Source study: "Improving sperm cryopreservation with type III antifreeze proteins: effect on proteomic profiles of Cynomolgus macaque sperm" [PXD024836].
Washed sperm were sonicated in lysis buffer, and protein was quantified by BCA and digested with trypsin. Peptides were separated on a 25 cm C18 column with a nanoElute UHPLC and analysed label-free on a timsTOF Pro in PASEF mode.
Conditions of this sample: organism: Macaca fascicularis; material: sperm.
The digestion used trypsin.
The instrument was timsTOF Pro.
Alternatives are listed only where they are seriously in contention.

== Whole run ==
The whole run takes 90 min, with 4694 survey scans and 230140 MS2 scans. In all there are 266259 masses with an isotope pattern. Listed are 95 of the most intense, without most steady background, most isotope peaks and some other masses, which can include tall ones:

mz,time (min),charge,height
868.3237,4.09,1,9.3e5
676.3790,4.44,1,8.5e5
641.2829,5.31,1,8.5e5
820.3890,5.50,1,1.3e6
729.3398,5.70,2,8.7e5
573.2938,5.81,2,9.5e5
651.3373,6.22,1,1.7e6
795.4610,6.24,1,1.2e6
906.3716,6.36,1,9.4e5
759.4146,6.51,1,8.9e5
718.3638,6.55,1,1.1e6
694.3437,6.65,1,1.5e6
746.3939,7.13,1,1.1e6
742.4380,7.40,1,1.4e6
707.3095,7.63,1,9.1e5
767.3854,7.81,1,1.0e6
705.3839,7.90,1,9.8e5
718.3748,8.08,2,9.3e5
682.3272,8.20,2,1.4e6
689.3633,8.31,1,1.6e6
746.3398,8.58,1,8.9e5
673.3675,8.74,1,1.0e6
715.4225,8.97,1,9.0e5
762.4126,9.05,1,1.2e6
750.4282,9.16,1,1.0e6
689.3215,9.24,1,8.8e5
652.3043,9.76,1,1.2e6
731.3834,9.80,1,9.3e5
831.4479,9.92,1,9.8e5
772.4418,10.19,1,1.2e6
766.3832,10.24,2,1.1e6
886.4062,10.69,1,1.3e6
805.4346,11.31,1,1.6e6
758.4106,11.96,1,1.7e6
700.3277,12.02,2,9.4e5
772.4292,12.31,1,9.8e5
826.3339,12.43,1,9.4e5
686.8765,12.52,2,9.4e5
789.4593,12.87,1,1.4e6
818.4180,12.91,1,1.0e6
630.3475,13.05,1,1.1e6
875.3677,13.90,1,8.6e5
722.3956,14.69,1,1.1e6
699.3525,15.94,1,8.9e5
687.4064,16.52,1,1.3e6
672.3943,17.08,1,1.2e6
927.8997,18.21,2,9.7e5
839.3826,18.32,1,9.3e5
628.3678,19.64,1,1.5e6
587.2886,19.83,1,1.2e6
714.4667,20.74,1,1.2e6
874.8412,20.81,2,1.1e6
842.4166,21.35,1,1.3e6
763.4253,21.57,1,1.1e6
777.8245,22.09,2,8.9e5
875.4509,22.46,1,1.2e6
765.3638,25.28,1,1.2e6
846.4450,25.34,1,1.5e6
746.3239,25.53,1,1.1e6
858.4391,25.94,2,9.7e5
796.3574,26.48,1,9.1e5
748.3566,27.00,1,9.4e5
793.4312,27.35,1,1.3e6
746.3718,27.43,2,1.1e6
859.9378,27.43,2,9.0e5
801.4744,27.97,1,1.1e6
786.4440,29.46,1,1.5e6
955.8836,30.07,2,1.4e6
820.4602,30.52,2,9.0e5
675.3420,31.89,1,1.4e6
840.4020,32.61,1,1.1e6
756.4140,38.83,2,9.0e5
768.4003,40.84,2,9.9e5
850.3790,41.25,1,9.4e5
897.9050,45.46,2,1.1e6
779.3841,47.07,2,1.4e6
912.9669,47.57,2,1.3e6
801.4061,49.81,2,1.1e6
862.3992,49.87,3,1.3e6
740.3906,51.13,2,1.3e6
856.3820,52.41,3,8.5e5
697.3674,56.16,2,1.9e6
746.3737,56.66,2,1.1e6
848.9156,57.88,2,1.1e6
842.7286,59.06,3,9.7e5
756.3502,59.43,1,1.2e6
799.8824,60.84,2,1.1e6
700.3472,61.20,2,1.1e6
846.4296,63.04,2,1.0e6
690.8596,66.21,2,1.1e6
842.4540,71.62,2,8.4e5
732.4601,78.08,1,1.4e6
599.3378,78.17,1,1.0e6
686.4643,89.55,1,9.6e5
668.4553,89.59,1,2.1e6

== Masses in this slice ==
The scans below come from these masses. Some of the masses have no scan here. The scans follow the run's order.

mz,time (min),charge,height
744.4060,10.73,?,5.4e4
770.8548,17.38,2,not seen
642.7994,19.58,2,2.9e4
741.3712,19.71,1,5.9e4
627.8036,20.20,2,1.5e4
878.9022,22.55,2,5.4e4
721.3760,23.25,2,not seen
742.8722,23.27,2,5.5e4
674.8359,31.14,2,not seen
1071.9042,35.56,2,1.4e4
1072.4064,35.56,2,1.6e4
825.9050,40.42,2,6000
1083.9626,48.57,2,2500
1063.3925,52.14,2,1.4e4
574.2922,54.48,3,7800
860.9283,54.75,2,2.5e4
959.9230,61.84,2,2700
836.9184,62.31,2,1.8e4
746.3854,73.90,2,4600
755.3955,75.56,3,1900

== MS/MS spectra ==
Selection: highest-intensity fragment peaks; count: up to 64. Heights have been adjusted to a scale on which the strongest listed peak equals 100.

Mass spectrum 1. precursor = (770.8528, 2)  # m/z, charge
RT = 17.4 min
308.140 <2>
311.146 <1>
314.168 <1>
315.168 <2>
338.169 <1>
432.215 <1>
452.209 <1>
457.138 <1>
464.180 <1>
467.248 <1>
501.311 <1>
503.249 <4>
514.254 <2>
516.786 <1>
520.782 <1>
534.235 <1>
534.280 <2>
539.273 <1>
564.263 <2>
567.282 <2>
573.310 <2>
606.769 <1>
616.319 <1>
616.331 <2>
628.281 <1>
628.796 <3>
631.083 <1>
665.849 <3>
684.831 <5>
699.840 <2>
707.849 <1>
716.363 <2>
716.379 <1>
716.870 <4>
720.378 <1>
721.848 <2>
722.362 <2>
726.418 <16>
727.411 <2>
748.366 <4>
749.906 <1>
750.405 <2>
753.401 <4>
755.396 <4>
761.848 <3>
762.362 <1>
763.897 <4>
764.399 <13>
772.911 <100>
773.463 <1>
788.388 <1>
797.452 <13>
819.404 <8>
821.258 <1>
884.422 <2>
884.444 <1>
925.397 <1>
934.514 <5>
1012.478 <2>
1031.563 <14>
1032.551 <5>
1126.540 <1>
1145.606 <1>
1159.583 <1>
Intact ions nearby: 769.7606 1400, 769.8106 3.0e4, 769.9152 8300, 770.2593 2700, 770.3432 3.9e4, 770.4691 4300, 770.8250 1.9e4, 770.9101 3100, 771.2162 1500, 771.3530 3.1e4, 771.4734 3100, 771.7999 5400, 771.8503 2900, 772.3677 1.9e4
Assignment: GDLENQMHIAEQR
Estimated confidence: highly likely, 90%
Fragment matches:
432.215: y_3
503.249: y_4
616.331: y_5
628.281: y_10²⁺
684.831: y_11²⁺
753.401: y_6
761.848: precursor-H2O²⁺
762.362: precursor-NH3²⁺
884.444: y_7
925.397: b_8
1012.478: y_8
1126.540: y_9

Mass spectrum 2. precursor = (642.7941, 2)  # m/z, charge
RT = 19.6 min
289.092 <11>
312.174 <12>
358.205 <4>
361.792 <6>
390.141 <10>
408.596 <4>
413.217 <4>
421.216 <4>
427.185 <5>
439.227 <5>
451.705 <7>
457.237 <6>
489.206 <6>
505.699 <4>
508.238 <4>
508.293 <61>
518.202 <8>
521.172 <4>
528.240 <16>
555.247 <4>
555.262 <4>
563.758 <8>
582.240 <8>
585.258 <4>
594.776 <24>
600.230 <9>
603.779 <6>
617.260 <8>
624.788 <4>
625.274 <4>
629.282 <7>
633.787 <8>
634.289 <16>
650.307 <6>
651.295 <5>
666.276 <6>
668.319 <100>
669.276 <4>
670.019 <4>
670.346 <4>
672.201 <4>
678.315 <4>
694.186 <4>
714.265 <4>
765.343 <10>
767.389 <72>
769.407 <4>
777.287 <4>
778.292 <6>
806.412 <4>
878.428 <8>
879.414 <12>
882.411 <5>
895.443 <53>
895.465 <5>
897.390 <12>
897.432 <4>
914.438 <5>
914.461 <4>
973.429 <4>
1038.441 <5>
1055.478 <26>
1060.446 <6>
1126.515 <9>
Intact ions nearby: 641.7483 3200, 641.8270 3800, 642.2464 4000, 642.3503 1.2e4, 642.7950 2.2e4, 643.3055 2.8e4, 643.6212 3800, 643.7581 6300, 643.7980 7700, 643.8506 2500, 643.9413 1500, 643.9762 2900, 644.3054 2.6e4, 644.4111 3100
Assignment: GTAC[+57.0215]QVC[+57.0215]PVHR
Estimated confidence: almost certain, 99%
Fragment matches:
289.092: internal C[+57.0215]Q
312.174: y_2
390.141: b_4
508.293: y_4
518.202: b_5
528.240: y_8²⁺
555.247: y_9-NH3²⁺
563.758: y_9²⁺
600.230: b_6-NH3
617.260: b_6
633.787: precursor-H2O²⁺
634.289: precursor-NH3²⁺
651.295: y_5-NH3
668.319: y_5
767.389: y_6
777.287: b_7
878.428: y_7-NH3
895.443: y_7
973.429: b_9
1038.441: y_8-NH3
1055.478: y_8
1126.515: y_9

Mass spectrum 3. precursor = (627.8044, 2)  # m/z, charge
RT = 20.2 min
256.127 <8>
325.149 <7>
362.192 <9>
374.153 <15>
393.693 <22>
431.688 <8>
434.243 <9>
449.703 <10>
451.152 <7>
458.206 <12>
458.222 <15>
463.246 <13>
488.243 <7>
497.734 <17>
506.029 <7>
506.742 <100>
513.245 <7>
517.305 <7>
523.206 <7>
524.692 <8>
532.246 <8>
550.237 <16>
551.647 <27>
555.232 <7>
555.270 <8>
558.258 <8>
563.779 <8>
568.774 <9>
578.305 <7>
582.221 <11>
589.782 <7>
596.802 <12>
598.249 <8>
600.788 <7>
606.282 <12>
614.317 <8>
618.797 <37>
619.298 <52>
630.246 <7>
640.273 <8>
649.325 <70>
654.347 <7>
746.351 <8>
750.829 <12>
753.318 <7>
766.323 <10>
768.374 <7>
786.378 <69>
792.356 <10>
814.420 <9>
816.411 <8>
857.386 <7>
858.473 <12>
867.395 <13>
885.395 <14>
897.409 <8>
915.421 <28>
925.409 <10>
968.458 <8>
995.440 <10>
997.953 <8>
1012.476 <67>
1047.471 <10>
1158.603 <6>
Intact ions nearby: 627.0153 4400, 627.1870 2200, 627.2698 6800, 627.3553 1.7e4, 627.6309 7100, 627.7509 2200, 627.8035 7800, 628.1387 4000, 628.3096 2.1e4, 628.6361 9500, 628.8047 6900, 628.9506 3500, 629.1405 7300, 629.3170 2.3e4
Assignment: ELPEHWTNTK
Estimated confidence: almost certain, 99%
Fragment matches:
393.693: y_6²⁺
449.703: y_7-NH3²⁺
458.222: y_7²⁺
463.246: y_4
497.734: y_8-H2O²⁺
506.742: y_8²⁺
550.237: internal PEHW
606.282: b_5
618.797: precursor-H2O²⁺
619.298: precursor-NH3²⁺
649.325: y_5
768.374: y_6-H2O
786.378: y_6
792.356: b_6
897.409: y_7-H2O
915.421: y_7
995.440: y_8-NH3
1012.476: y_8

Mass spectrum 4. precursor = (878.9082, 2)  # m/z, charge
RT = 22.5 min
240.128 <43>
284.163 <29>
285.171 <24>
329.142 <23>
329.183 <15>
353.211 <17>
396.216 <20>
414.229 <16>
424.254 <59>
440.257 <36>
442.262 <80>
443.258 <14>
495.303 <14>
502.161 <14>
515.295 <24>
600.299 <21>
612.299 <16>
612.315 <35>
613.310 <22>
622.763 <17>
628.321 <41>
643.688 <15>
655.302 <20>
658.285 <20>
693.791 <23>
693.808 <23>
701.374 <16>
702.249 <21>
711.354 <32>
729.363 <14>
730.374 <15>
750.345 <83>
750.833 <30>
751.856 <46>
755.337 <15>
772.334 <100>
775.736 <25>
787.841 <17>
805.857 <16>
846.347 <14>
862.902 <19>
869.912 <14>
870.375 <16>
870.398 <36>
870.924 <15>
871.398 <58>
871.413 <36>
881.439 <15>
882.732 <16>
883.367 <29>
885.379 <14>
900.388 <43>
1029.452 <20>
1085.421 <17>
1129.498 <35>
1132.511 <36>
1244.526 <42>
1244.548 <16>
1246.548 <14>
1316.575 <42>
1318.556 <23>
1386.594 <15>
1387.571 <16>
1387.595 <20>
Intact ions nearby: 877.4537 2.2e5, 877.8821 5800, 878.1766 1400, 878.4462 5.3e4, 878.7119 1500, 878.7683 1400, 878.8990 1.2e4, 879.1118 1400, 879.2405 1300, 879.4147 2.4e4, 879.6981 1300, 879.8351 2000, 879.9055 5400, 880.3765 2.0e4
Assignment: ASVLAADTQQC[+57.0215]GDGVHK
Estimated confidence: almost certain, 99%
Fragment matches:
240.128: b_3-H2O
329.142: internal GDGV
353.211: b_4-H2O
424.254: b_5-H2O
440.257: y_4
442.262: b_5
612.315: y_6
622.763: y_11²⁺
628.321: b_7
658.285: y_12²⁺
693.808: y_13²⁺
701.374: a_8
711.354: b_8-H2O
729.363: b_8
750.345: y_14²⁺
772.334: y_7
805.857: b_16²⁺
869.912: precursor-H2O²⁺
870.398: precursor-NH3²⁺
883.367: y_8-NH3
900.388: y_8
1129.498: y_10
1244.526: y_11
1386.594: y_13
1387.595: y_13 isotope

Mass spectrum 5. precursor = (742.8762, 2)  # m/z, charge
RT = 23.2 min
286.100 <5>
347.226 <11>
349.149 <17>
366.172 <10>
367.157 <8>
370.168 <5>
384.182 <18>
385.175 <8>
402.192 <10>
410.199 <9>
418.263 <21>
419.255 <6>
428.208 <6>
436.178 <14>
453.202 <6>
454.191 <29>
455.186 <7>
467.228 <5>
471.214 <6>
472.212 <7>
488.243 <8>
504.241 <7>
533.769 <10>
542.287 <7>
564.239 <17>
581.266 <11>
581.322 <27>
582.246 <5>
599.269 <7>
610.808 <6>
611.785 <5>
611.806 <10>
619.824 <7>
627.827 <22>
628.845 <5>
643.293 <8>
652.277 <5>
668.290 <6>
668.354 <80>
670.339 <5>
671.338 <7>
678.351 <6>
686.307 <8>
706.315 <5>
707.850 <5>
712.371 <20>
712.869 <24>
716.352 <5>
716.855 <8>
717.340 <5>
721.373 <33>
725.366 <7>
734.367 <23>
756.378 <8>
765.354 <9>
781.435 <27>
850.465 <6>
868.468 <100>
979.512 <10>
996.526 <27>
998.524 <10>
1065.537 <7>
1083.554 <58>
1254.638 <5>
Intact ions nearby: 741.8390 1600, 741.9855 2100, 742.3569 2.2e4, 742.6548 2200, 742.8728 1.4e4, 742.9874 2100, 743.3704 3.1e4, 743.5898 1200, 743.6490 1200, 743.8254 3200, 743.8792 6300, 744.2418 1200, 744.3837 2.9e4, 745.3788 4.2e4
Assignment: ETK[+43.0058]SQSLSYASLK
Estimated confidence: highly likely, 90%
Fragment matches:
347.226: y_3
384.182: b_3-H2O
402.192: b_3
418.263: y_4
471.214: b_4-H2O
488.243: internal TK[+43.0058]SQ
533.769: y_10-NH3²⁺
542.287: y_10²⁺
581.322: y_5
599.269: b_5-H2O
627.827: y_11²⁺
668.354: y_6
678.351: y_12²⁺
686.307: b_6-H2O
734.367: precursor-NH3²⁺
781.435: y_7
850.465: y_8-H2O
868.468: y_8
979.512: y_9-NH3
996.526: y_9
1065.537: y_10-H2O
1083.554: y_10
1254.638: y_11

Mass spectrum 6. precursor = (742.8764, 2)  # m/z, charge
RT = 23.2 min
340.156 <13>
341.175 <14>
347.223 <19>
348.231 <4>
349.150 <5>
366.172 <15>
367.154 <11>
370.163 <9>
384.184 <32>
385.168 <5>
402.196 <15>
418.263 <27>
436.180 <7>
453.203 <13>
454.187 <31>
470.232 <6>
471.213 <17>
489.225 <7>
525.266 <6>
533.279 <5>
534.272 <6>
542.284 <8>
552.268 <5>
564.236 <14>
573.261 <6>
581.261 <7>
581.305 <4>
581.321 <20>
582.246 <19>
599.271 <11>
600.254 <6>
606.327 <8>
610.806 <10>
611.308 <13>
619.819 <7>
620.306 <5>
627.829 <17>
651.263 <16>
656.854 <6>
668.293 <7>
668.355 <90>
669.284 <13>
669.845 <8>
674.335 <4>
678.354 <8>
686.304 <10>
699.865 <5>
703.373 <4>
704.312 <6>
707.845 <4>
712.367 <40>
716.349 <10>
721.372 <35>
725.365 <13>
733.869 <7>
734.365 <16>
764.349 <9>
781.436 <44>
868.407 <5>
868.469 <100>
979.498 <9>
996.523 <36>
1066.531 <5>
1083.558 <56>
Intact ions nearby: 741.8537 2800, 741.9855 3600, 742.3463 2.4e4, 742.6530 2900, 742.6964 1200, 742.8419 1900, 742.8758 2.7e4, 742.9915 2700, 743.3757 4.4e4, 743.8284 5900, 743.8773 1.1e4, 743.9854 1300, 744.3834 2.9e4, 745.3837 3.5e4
Same precursor as scan 5 and at about the same time. Shared peaks include that scan's y_6, y_7, y_8, y_9, y_10, y_10²⁺, y_11²⁺ and y_12²⁺.
Assignment: ETK[+43.0058]SQSLSYASLK
Estimated confidence: highly likely, 90%
Fragment matches:
347.223: y_3
384.184: b_3-H2O
385.168: b_3-NH3
402.196: b_3
418.263: y_4
471.213: b_4-H2O
489.225: b_4
533.279: y_10-H2O²⁺
542.284: y_10²⁺
581.321: y_5
599.271: b_5-H2O
600.254: b_5-NH3
627.829: y_11²⁺
668.355: y_6
669.845: y_12-NH3²⁺
678.354: y_12²⁺
686.304: b_6-H2O
704.312: b_6
733.869: precursor-H2O²⁺
734.365: precursor-NH3²⁺
781.436: y_7
868.469: y_8
979.498: y_9-NH3
996.523: y_9
1066.531: y_10-NH3
1083.558: y_10

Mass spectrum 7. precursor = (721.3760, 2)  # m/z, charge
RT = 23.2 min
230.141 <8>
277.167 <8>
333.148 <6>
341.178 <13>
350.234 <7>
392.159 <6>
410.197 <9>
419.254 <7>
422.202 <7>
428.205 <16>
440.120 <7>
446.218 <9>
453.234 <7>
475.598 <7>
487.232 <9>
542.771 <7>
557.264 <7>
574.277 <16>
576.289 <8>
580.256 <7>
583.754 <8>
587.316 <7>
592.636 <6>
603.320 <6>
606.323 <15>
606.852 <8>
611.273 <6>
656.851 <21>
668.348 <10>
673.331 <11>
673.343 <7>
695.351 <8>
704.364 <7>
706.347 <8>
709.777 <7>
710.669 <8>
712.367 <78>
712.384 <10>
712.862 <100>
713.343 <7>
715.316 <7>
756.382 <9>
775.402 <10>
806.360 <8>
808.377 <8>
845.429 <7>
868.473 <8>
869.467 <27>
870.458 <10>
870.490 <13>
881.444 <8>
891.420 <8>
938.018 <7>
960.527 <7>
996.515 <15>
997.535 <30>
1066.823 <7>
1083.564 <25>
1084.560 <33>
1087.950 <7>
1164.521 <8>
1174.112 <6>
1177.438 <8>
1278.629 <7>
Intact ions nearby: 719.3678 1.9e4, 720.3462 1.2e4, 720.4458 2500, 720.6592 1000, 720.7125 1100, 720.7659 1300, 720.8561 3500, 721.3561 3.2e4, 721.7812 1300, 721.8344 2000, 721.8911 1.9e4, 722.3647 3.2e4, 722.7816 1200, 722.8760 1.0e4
Compared with scan 5, this peptide measures about 43.00 Da lighter. The peaks in common include scan 5's y_6, y_8, y_9 and y_10. Moved by the same mass, divided by the ion's charge: that scan's y_11²⁺ to 606.323, y_12²⁺ to 656.851.
Assignment: ETKSQSLSYASLK
Estimated confidence: highly likely, 90%
Fragment matches:
341.178: b_3-H2O
422.202: b_8-H2O²⁺
428.205: b_4-H2O
446.218: b_4
557.264: b_5-NH3
574.277: b_5
606.323: y_11²⁺
656.851: y_12²⁺
668.348: y_6
712.367: precursor-H2O²⁺
712.862: precursor-NH3²⁺
756.382: b_7-H2O
868.473: y_8
996.515: y_9
1083.564: y_10
1084.560: y_10 isotope
1164.521: b_11-H2O
1278.629: b_12-NH3

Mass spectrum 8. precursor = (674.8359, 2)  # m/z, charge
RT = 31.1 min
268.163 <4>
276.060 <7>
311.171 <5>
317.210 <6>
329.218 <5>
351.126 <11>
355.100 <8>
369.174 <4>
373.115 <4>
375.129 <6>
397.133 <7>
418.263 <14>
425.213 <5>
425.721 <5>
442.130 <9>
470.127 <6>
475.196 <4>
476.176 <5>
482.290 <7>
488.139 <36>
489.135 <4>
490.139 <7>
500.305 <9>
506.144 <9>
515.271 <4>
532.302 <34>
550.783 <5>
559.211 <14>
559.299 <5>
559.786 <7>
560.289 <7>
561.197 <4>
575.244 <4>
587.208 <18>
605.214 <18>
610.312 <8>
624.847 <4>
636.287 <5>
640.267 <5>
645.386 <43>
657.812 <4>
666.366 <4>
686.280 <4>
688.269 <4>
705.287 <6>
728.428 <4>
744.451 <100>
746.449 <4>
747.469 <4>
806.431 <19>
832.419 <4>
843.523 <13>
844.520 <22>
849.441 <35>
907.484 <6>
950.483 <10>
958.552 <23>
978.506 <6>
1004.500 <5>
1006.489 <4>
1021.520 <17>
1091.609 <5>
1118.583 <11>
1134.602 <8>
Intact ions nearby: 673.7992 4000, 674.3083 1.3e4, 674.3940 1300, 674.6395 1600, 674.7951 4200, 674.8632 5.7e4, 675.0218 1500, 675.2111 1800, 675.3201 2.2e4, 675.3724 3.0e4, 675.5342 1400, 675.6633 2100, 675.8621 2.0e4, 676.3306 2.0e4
Assignment: ETC[+57.0215]DVVINTLGK
Estimated confidence: almost certain, 99%
Fragment matches:
276.060: internal C[+57.0215]D
317.210: y_3
373.115: b_3-H2O
375.129: internal C[+57.0215]DV
418.263: y_4
476.176: internal TC[+57.0215]DV
488.139: b_4-H2O
506.144: b_4
515.271: y_5-NH3
532.302: y_5
550.783: y_10-H2O²⁺
559.786: y_10²⁺
560.289: y_10²⁺ isotope
587.208: b_5-H2O
605.214: b_5
610.312: y_11²⁺
645.386: y_6
686.280: b_6-H2O
744.451: y_7
843.523: y_8
958.552: y_9
1118.583: y_10

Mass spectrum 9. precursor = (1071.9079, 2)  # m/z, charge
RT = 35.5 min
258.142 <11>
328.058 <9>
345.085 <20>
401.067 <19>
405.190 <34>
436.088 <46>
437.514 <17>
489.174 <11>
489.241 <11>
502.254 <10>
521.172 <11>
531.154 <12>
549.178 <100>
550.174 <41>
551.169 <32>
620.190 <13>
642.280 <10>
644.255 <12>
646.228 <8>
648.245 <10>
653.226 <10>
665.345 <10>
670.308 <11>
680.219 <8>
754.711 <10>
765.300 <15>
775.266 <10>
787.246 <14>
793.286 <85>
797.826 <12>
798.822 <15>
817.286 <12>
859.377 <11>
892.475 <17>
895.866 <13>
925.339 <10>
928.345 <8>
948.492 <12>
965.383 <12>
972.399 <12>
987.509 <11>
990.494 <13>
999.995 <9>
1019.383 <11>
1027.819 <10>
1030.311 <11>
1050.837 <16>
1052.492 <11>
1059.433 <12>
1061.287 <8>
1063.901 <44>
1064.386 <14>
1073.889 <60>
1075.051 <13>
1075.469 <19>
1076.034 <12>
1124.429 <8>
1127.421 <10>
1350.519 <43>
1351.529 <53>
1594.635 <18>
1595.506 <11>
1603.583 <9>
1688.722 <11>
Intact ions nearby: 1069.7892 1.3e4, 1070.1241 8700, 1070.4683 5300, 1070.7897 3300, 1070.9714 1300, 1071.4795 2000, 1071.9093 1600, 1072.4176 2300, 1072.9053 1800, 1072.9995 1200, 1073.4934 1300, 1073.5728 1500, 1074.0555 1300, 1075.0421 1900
Assignment: C[+57.0215]C[+57.0215]DLPFPEQAC[+57.0215]C[+57.0215]AEEEK
Estimated confidence: almost certain, 99%
Fragment matches:
258.142: y_2-H2O
405.190: y_3
436.088: b_3
489.174: internal EQAC[+57.0215]
531.154: b_4-H2O
549.178: b_4
646.228: b_5
765.300: y_6
793.286: b_6
797.826: y_13²⁺
925.339: y_7
1019.383: b_8
1124.429: y_9
1350.519: y_11
1351.529: y_11 isotope
1594.635: y_13

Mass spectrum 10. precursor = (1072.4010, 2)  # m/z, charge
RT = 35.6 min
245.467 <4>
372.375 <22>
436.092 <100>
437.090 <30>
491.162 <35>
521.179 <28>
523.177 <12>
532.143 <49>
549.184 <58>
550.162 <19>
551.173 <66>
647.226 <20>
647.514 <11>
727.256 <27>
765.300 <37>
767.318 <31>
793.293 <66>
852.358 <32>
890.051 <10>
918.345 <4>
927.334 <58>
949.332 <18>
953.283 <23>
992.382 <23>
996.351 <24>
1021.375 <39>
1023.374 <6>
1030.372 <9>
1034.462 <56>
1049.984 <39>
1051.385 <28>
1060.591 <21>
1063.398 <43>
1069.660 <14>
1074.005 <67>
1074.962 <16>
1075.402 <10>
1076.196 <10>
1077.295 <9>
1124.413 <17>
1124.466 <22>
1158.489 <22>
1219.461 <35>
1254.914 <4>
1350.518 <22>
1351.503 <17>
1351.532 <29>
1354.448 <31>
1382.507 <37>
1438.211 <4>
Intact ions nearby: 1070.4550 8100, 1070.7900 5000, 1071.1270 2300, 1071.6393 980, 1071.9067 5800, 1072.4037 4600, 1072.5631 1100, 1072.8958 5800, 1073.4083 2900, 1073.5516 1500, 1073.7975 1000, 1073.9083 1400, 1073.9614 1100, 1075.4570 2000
Assignment: C[+57.0215]C[+57.0215]DLPFPEQAC[+57.0215]C[+57.0215]AEEEK with an M+1 precursor
Estimated confidence: more likely than not, 75%
Other candidates: C[+57.0215]C[+57.0215]DLPFPEQ[+0.9840]AC[+57.0215]C[+57.0215]AEEEK - less likely, 5%
Either deamidation, or the instrument picked a heavier isotope.
Fragment matches, assuming the first:
436.092: b_3
765.300: y_6
793.293: b_6
1063.398: precursor-NH3²⁺
1124.413: y_9
1350.518: y_11
1351.532: y_11 isotope

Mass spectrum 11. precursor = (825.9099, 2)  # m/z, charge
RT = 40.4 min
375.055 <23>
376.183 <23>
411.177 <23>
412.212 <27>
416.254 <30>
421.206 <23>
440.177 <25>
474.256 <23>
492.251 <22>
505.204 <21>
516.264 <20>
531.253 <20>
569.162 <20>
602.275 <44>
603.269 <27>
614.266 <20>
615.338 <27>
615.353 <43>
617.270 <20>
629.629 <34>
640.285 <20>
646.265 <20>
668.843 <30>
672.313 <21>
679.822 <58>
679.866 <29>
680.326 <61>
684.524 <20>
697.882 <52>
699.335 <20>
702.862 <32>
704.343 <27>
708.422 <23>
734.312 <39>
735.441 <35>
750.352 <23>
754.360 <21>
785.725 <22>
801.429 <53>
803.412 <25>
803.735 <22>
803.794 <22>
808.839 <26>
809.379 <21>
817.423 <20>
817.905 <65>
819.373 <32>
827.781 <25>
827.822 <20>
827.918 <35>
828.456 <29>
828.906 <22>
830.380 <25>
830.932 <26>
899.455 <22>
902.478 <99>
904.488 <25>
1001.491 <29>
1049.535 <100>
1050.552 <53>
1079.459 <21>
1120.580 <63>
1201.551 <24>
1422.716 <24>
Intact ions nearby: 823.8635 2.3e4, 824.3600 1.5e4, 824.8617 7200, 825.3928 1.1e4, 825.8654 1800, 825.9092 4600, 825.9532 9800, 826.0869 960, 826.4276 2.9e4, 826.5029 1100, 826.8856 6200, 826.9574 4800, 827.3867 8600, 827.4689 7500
Assignment: VESSQAFTWQAQLR
Estimated confidence: almost certain, 99%
Fragment matches:
416.254: y_3
516.264: y_8-H2O²⁺
602.275: b_6
615.353: y_5
801.429: y_6
902.478: y_7
1049.535: y_8
1120.580: y_9
1422.716: y_12

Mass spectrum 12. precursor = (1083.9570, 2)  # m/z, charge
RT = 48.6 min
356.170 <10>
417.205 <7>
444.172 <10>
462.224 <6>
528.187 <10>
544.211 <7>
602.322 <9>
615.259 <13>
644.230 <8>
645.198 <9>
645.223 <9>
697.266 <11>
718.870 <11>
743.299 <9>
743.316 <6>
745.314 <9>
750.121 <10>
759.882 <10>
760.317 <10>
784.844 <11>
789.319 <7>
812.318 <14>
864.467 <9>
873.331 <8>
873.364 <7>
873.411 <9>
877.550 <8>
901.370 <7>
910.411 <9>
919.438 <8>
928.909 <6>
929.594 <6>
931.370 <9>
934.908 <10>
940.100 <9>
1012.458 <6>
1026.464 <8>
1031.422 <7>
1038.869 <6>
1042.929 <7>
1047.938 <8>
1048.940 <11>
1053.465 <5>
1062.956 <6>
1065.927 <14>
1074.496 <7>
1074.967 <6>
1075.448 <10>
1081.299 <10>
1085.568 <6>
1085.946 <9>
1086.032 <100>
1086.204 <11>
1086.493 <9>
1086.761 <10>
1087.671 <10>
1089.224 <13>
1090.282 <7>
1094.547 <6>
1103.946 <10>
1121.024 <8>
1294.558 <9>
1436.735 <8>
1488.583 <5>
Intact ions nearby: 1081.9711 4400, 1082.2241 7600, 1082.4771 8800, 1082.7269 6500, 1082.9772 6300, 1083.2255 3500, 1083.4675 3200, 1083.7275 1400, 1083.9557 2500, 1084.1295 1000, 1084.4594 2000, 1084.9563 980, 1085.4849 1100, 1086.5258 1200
Assignment: APWMEQEGPEYWEEQTR with an M+1 precursor
Estimated confidence: more likely than not, 65%
Fragment matches:
615.259: b_5
743.316: b_6
1047.938: y_16²⁺
1074.967: precursor-NH3²⁺
1294.558: y_10

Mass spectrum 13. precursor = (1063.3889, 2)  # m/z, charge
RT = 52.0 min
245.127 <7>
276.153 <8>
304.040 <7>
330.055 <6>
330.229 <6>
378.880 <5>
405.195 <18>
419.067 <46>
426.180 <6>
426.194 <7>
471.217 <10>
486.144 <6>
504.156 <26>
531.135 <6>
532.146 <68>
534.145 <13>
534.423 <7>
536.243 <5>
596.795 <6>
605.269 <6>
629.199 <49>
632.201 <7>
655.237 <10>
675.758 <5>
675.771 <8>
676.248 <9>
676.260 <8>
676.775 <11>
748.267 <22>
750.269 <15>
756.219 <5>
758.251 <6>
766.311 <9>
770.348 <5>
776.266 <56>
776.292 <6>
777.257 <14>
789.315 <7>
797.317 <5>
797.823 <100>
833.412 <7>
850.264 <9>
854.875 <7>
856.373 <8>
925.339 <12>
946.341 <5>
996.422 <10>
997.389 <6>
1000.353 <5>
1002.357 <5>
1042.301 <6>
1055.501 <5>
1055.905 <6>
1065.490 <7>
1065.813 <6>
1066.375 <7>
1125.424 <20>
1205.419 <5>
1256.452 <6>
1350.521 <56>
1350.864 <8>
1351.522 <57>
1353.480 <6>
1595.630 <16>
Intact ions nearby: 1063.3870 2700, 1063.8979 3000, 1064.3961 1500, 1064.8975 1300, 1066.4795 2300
Compared with scan 9, this peptide measures about 17.04 Da lighter. Recurring here: scan 9's y_3, y_7, y_11 and y_13²⁺. Moved by the same mass: that scan's b_4 to 532.146, b_5 to 629.199, b_8 to 1002.357.
Assignment: C[+39.9949]C[+57.0215]DLPFPEQAC[+57.0215]C[+57.0215]AEEEK
Estimated confidence: highly likely, 90%
Fragment matches:
245.127: internal PF
276.153: y_2
304.040: b_2
405.195: y_3
419.067: b_3
426.194: internal PEQA
471.217: internal PFPE
504.156: a_4
532.146: b_4
605.269: y_5
629.199: b_5
675.771: y_11²⁺
748.267: y_6-NH3
758.251: b_6-H2O
776.266: b_6
789.315: y_13-NH3²⁺
797.823: y_13²⁺
925.339: y_7
1002.357: b_8
1350.521: y_11
1351.522: y_11 isotope

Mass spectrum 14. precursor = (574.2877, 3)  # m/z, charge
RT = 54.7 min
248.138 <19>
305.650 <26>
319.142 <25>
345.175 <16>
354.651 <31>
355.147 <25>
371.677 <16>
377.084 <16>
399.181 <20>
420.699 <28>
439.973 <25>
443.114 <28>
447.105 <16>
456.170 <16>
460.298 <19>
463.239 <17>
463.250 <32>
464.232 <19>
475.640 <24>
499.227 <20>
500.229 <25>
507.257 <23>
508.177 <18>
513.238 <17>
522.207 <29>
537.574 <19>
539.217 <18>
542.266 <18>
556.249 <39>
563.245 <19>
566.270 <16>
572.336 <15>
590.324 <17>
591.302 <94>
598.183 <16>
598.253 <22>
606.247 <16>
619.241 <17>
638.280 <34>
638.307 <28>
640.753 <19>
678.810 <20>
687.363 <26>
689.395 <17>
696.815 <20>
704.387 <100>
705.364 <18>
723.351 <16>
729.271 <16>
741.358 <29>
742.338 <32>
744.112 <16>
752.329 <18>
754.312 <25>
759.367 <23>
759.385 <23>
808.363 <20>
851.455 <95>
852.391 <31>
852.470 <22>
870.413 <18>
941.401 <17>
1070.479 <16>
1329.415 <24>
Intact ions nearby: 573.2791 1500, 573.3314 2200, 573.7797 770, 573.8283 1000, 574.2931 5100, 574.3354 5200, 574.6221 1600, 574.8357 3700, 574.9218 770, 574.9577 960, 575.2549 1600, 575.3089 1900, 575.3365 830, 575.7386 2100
Assignment: NPWTGVSQFLQTSQK
Estimated confidence: almost certain, 99%
Fragment matches:
345.175: y_3-NH3
463.250: y_4
499.227: b_4
539.217: b_5-NH3
556.249: b_5
591.302: y_5
638.280: b_6-NH3
687.363: y_6-NH3
704.387: y_6
742.338: b_7
851.455: y_7
852.391: b_8-H2O
870.413: b_8

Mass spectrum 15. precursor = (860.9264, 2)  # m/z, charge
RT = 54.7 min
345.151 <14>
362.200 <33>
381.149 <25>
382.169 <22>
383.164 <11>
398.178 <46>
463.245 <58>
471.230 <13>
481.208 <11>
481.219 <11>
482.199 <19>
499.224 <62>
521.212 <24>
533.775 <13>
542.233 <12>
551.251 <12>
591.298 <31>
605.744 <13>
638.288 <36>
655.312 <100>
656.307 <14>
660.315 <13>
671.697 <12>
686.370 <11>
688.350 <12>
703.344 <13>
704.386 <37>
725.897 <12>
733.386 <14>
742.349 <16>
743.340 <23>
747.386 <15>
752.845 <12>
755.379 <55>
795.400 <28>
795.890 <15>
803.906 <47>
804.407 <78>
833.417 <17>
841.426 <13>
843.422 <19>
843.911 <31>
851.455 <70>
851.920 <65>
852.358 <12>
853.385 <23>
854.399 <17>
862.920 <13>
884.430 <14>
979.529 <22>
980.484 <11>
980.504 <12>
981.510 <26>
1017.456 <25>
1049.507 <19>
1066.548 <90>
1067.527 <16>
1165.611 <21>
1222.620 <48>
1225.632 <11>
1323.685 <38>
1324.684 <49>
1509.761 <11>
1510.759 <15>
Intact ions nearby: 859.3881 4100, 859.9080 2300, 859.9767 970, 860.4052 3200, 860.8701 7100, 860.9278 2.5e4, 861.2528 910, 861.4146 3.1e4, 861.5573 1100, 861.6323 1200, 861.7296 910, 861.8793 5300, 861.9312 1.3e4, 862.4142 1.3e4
The same neutral mass as scan 14, at another charge and at about the same time. Recurring here: that scan's b_4, b_7, y_4, y_5, y_6 and y_7.
Assignment: NPWTGVSQFLQTSQK
Estimated confidence: almost certain, 99%
Fragment matches:
345.151: internal WTG
362.200: y_3
381.149: b_3-NH3
398.178: b_3
463.245: y_4
471.230: a_4
481.219: b_4-H2O
482.199: b_4-NH3
499.224: b_4
533.775: y_9²⁺
591.298: y_5
638.288: b_6-NH3
655.312: b_6
686.370: y_6-H2O
704.386: y_6
742.349: b_7
755.379: y_13²⁺
795.400: y_14-NH3²⁺
803.906: y_14²⁺
804.407: y_14²⁺ isotope
851.455: y_7
851.920: precursor-H2O²⁺
853.385: b_8-NH3
1049.507: y_9-NH3
1066.548: y_9
1165.611: y_10
1222.620: y_11
1323.685: y_12
1324.684: y_12 isotope
1509.761: y_13
1510.759: y_13 isotope

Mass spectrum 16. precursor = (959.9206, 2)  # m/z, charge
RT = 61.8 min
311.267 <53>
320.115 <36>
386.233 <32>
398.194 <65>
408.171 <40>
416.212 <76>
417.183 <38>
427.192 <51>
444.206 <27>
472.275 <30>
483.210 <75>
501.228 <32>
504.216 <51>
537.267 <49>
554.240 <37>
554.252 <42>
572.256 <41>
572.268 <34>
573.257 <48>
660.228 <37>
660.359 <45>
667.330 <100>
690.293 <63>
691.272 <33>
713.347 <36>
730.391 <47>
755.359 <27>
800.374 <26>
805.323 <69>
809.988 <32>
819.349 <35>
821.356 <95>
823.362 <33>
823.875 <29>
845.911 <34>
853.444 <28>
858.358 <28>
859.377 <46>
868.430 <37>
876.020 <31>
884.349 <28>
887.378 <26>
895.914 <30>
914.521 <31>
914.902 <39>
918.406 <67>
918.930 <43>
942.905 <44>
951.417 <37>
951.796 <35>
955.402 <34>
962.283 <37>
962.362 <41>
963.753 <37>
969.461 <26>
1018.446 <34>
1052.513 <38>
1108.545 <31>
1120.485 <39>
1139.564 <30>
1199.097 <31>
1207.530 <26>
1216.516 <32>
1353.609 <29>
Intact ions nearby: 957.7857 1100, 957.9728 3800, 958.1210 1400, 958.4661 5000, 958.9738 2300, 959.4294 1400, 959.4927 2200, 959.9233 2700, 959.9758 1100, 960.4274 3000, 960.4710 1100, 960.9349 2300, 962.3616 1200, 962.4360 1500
Assignment: EGSGIGAIDSNLDWSHNF
Estimated confidence: almost certain, 99%
Fragment matches:
416.212: a_5
417.183: y_3
444.206: b_5
483.210: b_6-H2O
501.228: b_6
504.216: y_4
554.252: b_7-H2O
572.268: b_7
667.330: b_8-H2O
690.293: y_5
800.374: b_9
805.323: y_6
918.406: y_7
951.417: precursor-NH3²⁺

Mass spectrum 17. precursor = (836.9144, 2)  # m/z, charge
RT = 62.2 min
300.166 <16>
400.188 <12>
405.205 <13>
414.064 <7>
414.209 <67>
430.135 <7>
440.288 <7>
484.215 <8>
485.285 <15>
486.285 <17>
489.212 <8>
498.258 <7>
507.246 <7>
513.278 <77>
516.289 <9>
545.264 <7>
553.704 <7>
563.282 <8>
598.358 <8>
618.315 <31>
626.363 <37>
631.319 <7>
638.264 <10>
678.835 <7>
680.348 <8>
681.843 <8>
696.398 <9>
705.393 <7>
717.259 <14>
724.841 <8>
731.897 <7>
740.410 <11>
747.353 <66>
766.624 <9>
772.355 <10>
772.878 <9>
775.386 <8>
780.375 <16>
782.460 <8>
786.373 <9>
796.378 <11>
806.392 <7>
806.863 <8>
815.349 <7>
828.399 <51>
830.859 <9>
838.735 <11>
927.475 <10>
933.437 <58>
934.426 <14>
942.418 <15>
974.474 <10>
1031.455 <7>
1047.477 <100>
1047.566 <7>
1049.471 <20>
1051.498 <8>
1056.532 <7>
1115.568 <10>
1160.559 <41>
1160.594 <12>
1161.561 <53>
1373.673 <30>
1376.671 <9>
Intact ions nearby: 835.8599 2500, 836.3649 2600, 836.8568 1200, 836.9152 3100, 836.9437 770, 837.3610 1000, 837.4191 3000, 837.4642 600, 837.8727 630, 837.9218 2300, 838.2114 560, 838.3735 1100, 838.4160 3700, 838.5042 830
Assignment: IWNVINWENVTER
Estimated confidence: almost certain, 99%
Fragment matches:
300.166: b_2
405.205: y_3
414.209: b_3
485.285: a_4
513.278: b_4
618.315: y_5
626.363: b_5
678.835: y_11-NH3²⁺
740.410: b_6
747.353: y_6
780.375: y_12²⁺
828.399: precursor-NH3²⁺
933.437: y_7
1047.477: y_8
1160.559: y_9
1161.561: y_9 isotope
1373.673: y_11

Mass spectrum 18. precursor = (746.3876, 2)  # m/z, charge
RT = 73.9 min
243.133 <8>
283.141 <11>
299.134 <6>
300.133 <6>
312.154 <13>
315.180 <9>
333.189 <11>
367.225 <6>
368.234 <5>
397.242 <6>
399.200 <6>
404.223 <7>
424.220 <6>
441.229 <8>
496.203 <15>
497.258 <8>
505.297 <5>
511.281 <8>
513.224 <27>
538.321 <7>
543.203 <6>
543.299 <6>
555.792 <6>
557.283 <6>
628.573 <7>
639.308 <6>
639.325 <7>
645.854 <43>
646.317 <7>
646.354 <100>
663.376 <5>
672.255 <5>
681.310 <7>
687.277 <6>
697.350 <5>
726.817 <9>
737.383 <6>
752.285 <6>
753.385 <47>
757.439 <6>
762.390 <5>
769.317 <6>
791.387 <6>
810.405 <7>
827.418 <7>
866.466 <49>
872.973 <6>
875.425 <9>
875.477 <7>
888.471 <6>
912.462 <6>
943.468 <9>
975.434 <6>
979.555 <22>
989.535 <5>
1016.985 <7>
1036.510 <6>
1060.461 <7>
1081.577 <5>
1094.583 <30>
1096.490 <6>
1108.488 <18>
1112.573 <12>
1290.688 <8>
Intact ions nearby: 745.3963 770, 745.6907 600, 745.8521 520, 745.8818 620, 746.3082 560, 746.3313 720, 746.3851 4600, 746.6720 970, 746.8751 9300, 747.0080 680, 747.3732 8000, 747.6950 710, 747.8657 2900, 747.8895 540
Assignment: SNPVDILSYVAWK
Estimated confidence: almost certain, 99%
Fragment matches:
299.134: b_3
312.154: internal PVD
315.180: y_2-H2O
333.189: y_2
404.223: y_3
496.203: b_5-NH3
513.224: b_5
538.321: internal PVDIL
645.854: y_11²⁺
737.383: precursor-H2O²⁺
753.385: y_6
866.466: y_7
979.555: y_8
1094.583: y_9
1290.688: y_11

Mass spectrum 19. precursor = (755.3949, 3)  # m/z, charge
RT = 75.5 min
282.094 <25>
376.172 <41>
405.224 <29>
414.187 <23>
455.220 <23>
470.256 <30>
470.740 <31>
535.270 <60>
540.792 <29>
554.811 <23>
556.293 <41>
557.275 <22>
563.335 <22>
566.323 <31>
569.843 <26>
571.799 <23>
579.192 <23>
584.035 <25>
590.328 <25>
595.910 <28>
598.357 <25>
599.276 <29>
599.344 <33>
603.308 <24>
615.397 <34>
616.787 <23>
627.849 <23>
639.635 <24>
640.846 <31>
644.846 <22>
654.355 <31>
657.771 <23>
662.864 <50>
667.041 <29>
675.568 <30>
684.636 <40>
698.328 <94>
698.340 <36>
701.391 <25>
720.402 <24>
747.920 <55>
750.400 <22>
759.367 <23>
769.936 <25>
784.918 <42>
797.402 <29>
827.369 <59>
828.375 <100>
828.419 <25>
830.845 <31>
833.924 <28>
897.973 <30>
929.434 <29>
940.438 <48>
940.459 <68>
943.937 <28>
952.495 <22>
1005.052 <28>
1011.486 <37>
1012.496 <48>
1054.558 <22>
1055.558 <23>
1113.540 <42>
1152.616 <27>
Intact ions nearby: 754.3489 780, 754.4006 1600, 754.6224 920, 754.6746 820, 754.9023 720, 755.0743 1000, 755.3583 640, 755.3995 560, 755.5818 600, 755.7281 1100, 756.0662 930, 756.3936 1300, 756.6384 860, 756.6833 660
Assignment: KDGLALGPGPFVTALEYATDTK
Estimated confidence: highly likely, 90%
Fragment matches:
405.224: b_9²⁺
414.187: y_7²⁺
470.740: y_8²⁺
535.270: y_5
598.357: b_6
654.355: b_14-NH3²⁺
662.864: b_14²⁺
698.340: y_6
827.369: y_7
833.924: y_16²⁺
940.459: y_8
1011.486: y_9

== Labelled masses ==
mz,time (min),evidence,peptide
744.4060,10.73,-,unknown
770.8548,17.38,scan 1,GDLENQMHIAEQR
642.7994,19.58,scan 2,GTAC[+57.0215]QVC[+57.0215]PVHR
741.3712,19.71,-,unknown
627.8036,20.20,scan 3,ELPEHWTNTK
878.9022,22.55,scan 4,ASVLAADTQQC[+57.0215]GDGVHK
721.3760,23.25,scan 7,ETKSQSLSYASLK
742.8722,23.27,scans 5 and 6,ETK[+43.0058]SQSLSYASLK
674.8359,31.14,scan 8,ETC[+57.0215]DVVINTLGK
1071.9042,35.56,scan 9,C[+57.0215]C[+57.0215]DLPFPEQAC[+57.0215]C[+57.0215]AEEEK
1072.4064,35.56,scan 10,C[+57.0215]C[+57.0215]DLPFPEQAC[+57.0215]C[+57.0215]AEEEK with an M+1 precursor (uncertain)
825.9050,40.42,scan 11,VESSQAFTWQAQLR
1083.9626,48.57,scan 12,APWMEQEGPEYWEEQTR with an M+1 precursor (uncertain)
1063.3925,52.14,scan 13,C[+39.9949]C[+57.0215]DLPFPEQAC[+57.0215]C[+57.0215]AEEEK
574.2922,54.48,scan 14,NPWTGVSQFLQTSQK
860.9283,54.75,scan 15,NPWTGVSQFLQTSQK
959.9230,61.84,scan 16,EGSGIGAIDSNLDWSHNF
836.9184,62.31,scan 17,IWNVINWENVTER
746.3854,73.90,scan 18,SNPVDILSYVAWK
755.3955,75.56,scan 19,KDGLALGPGPFVTALEYATDTK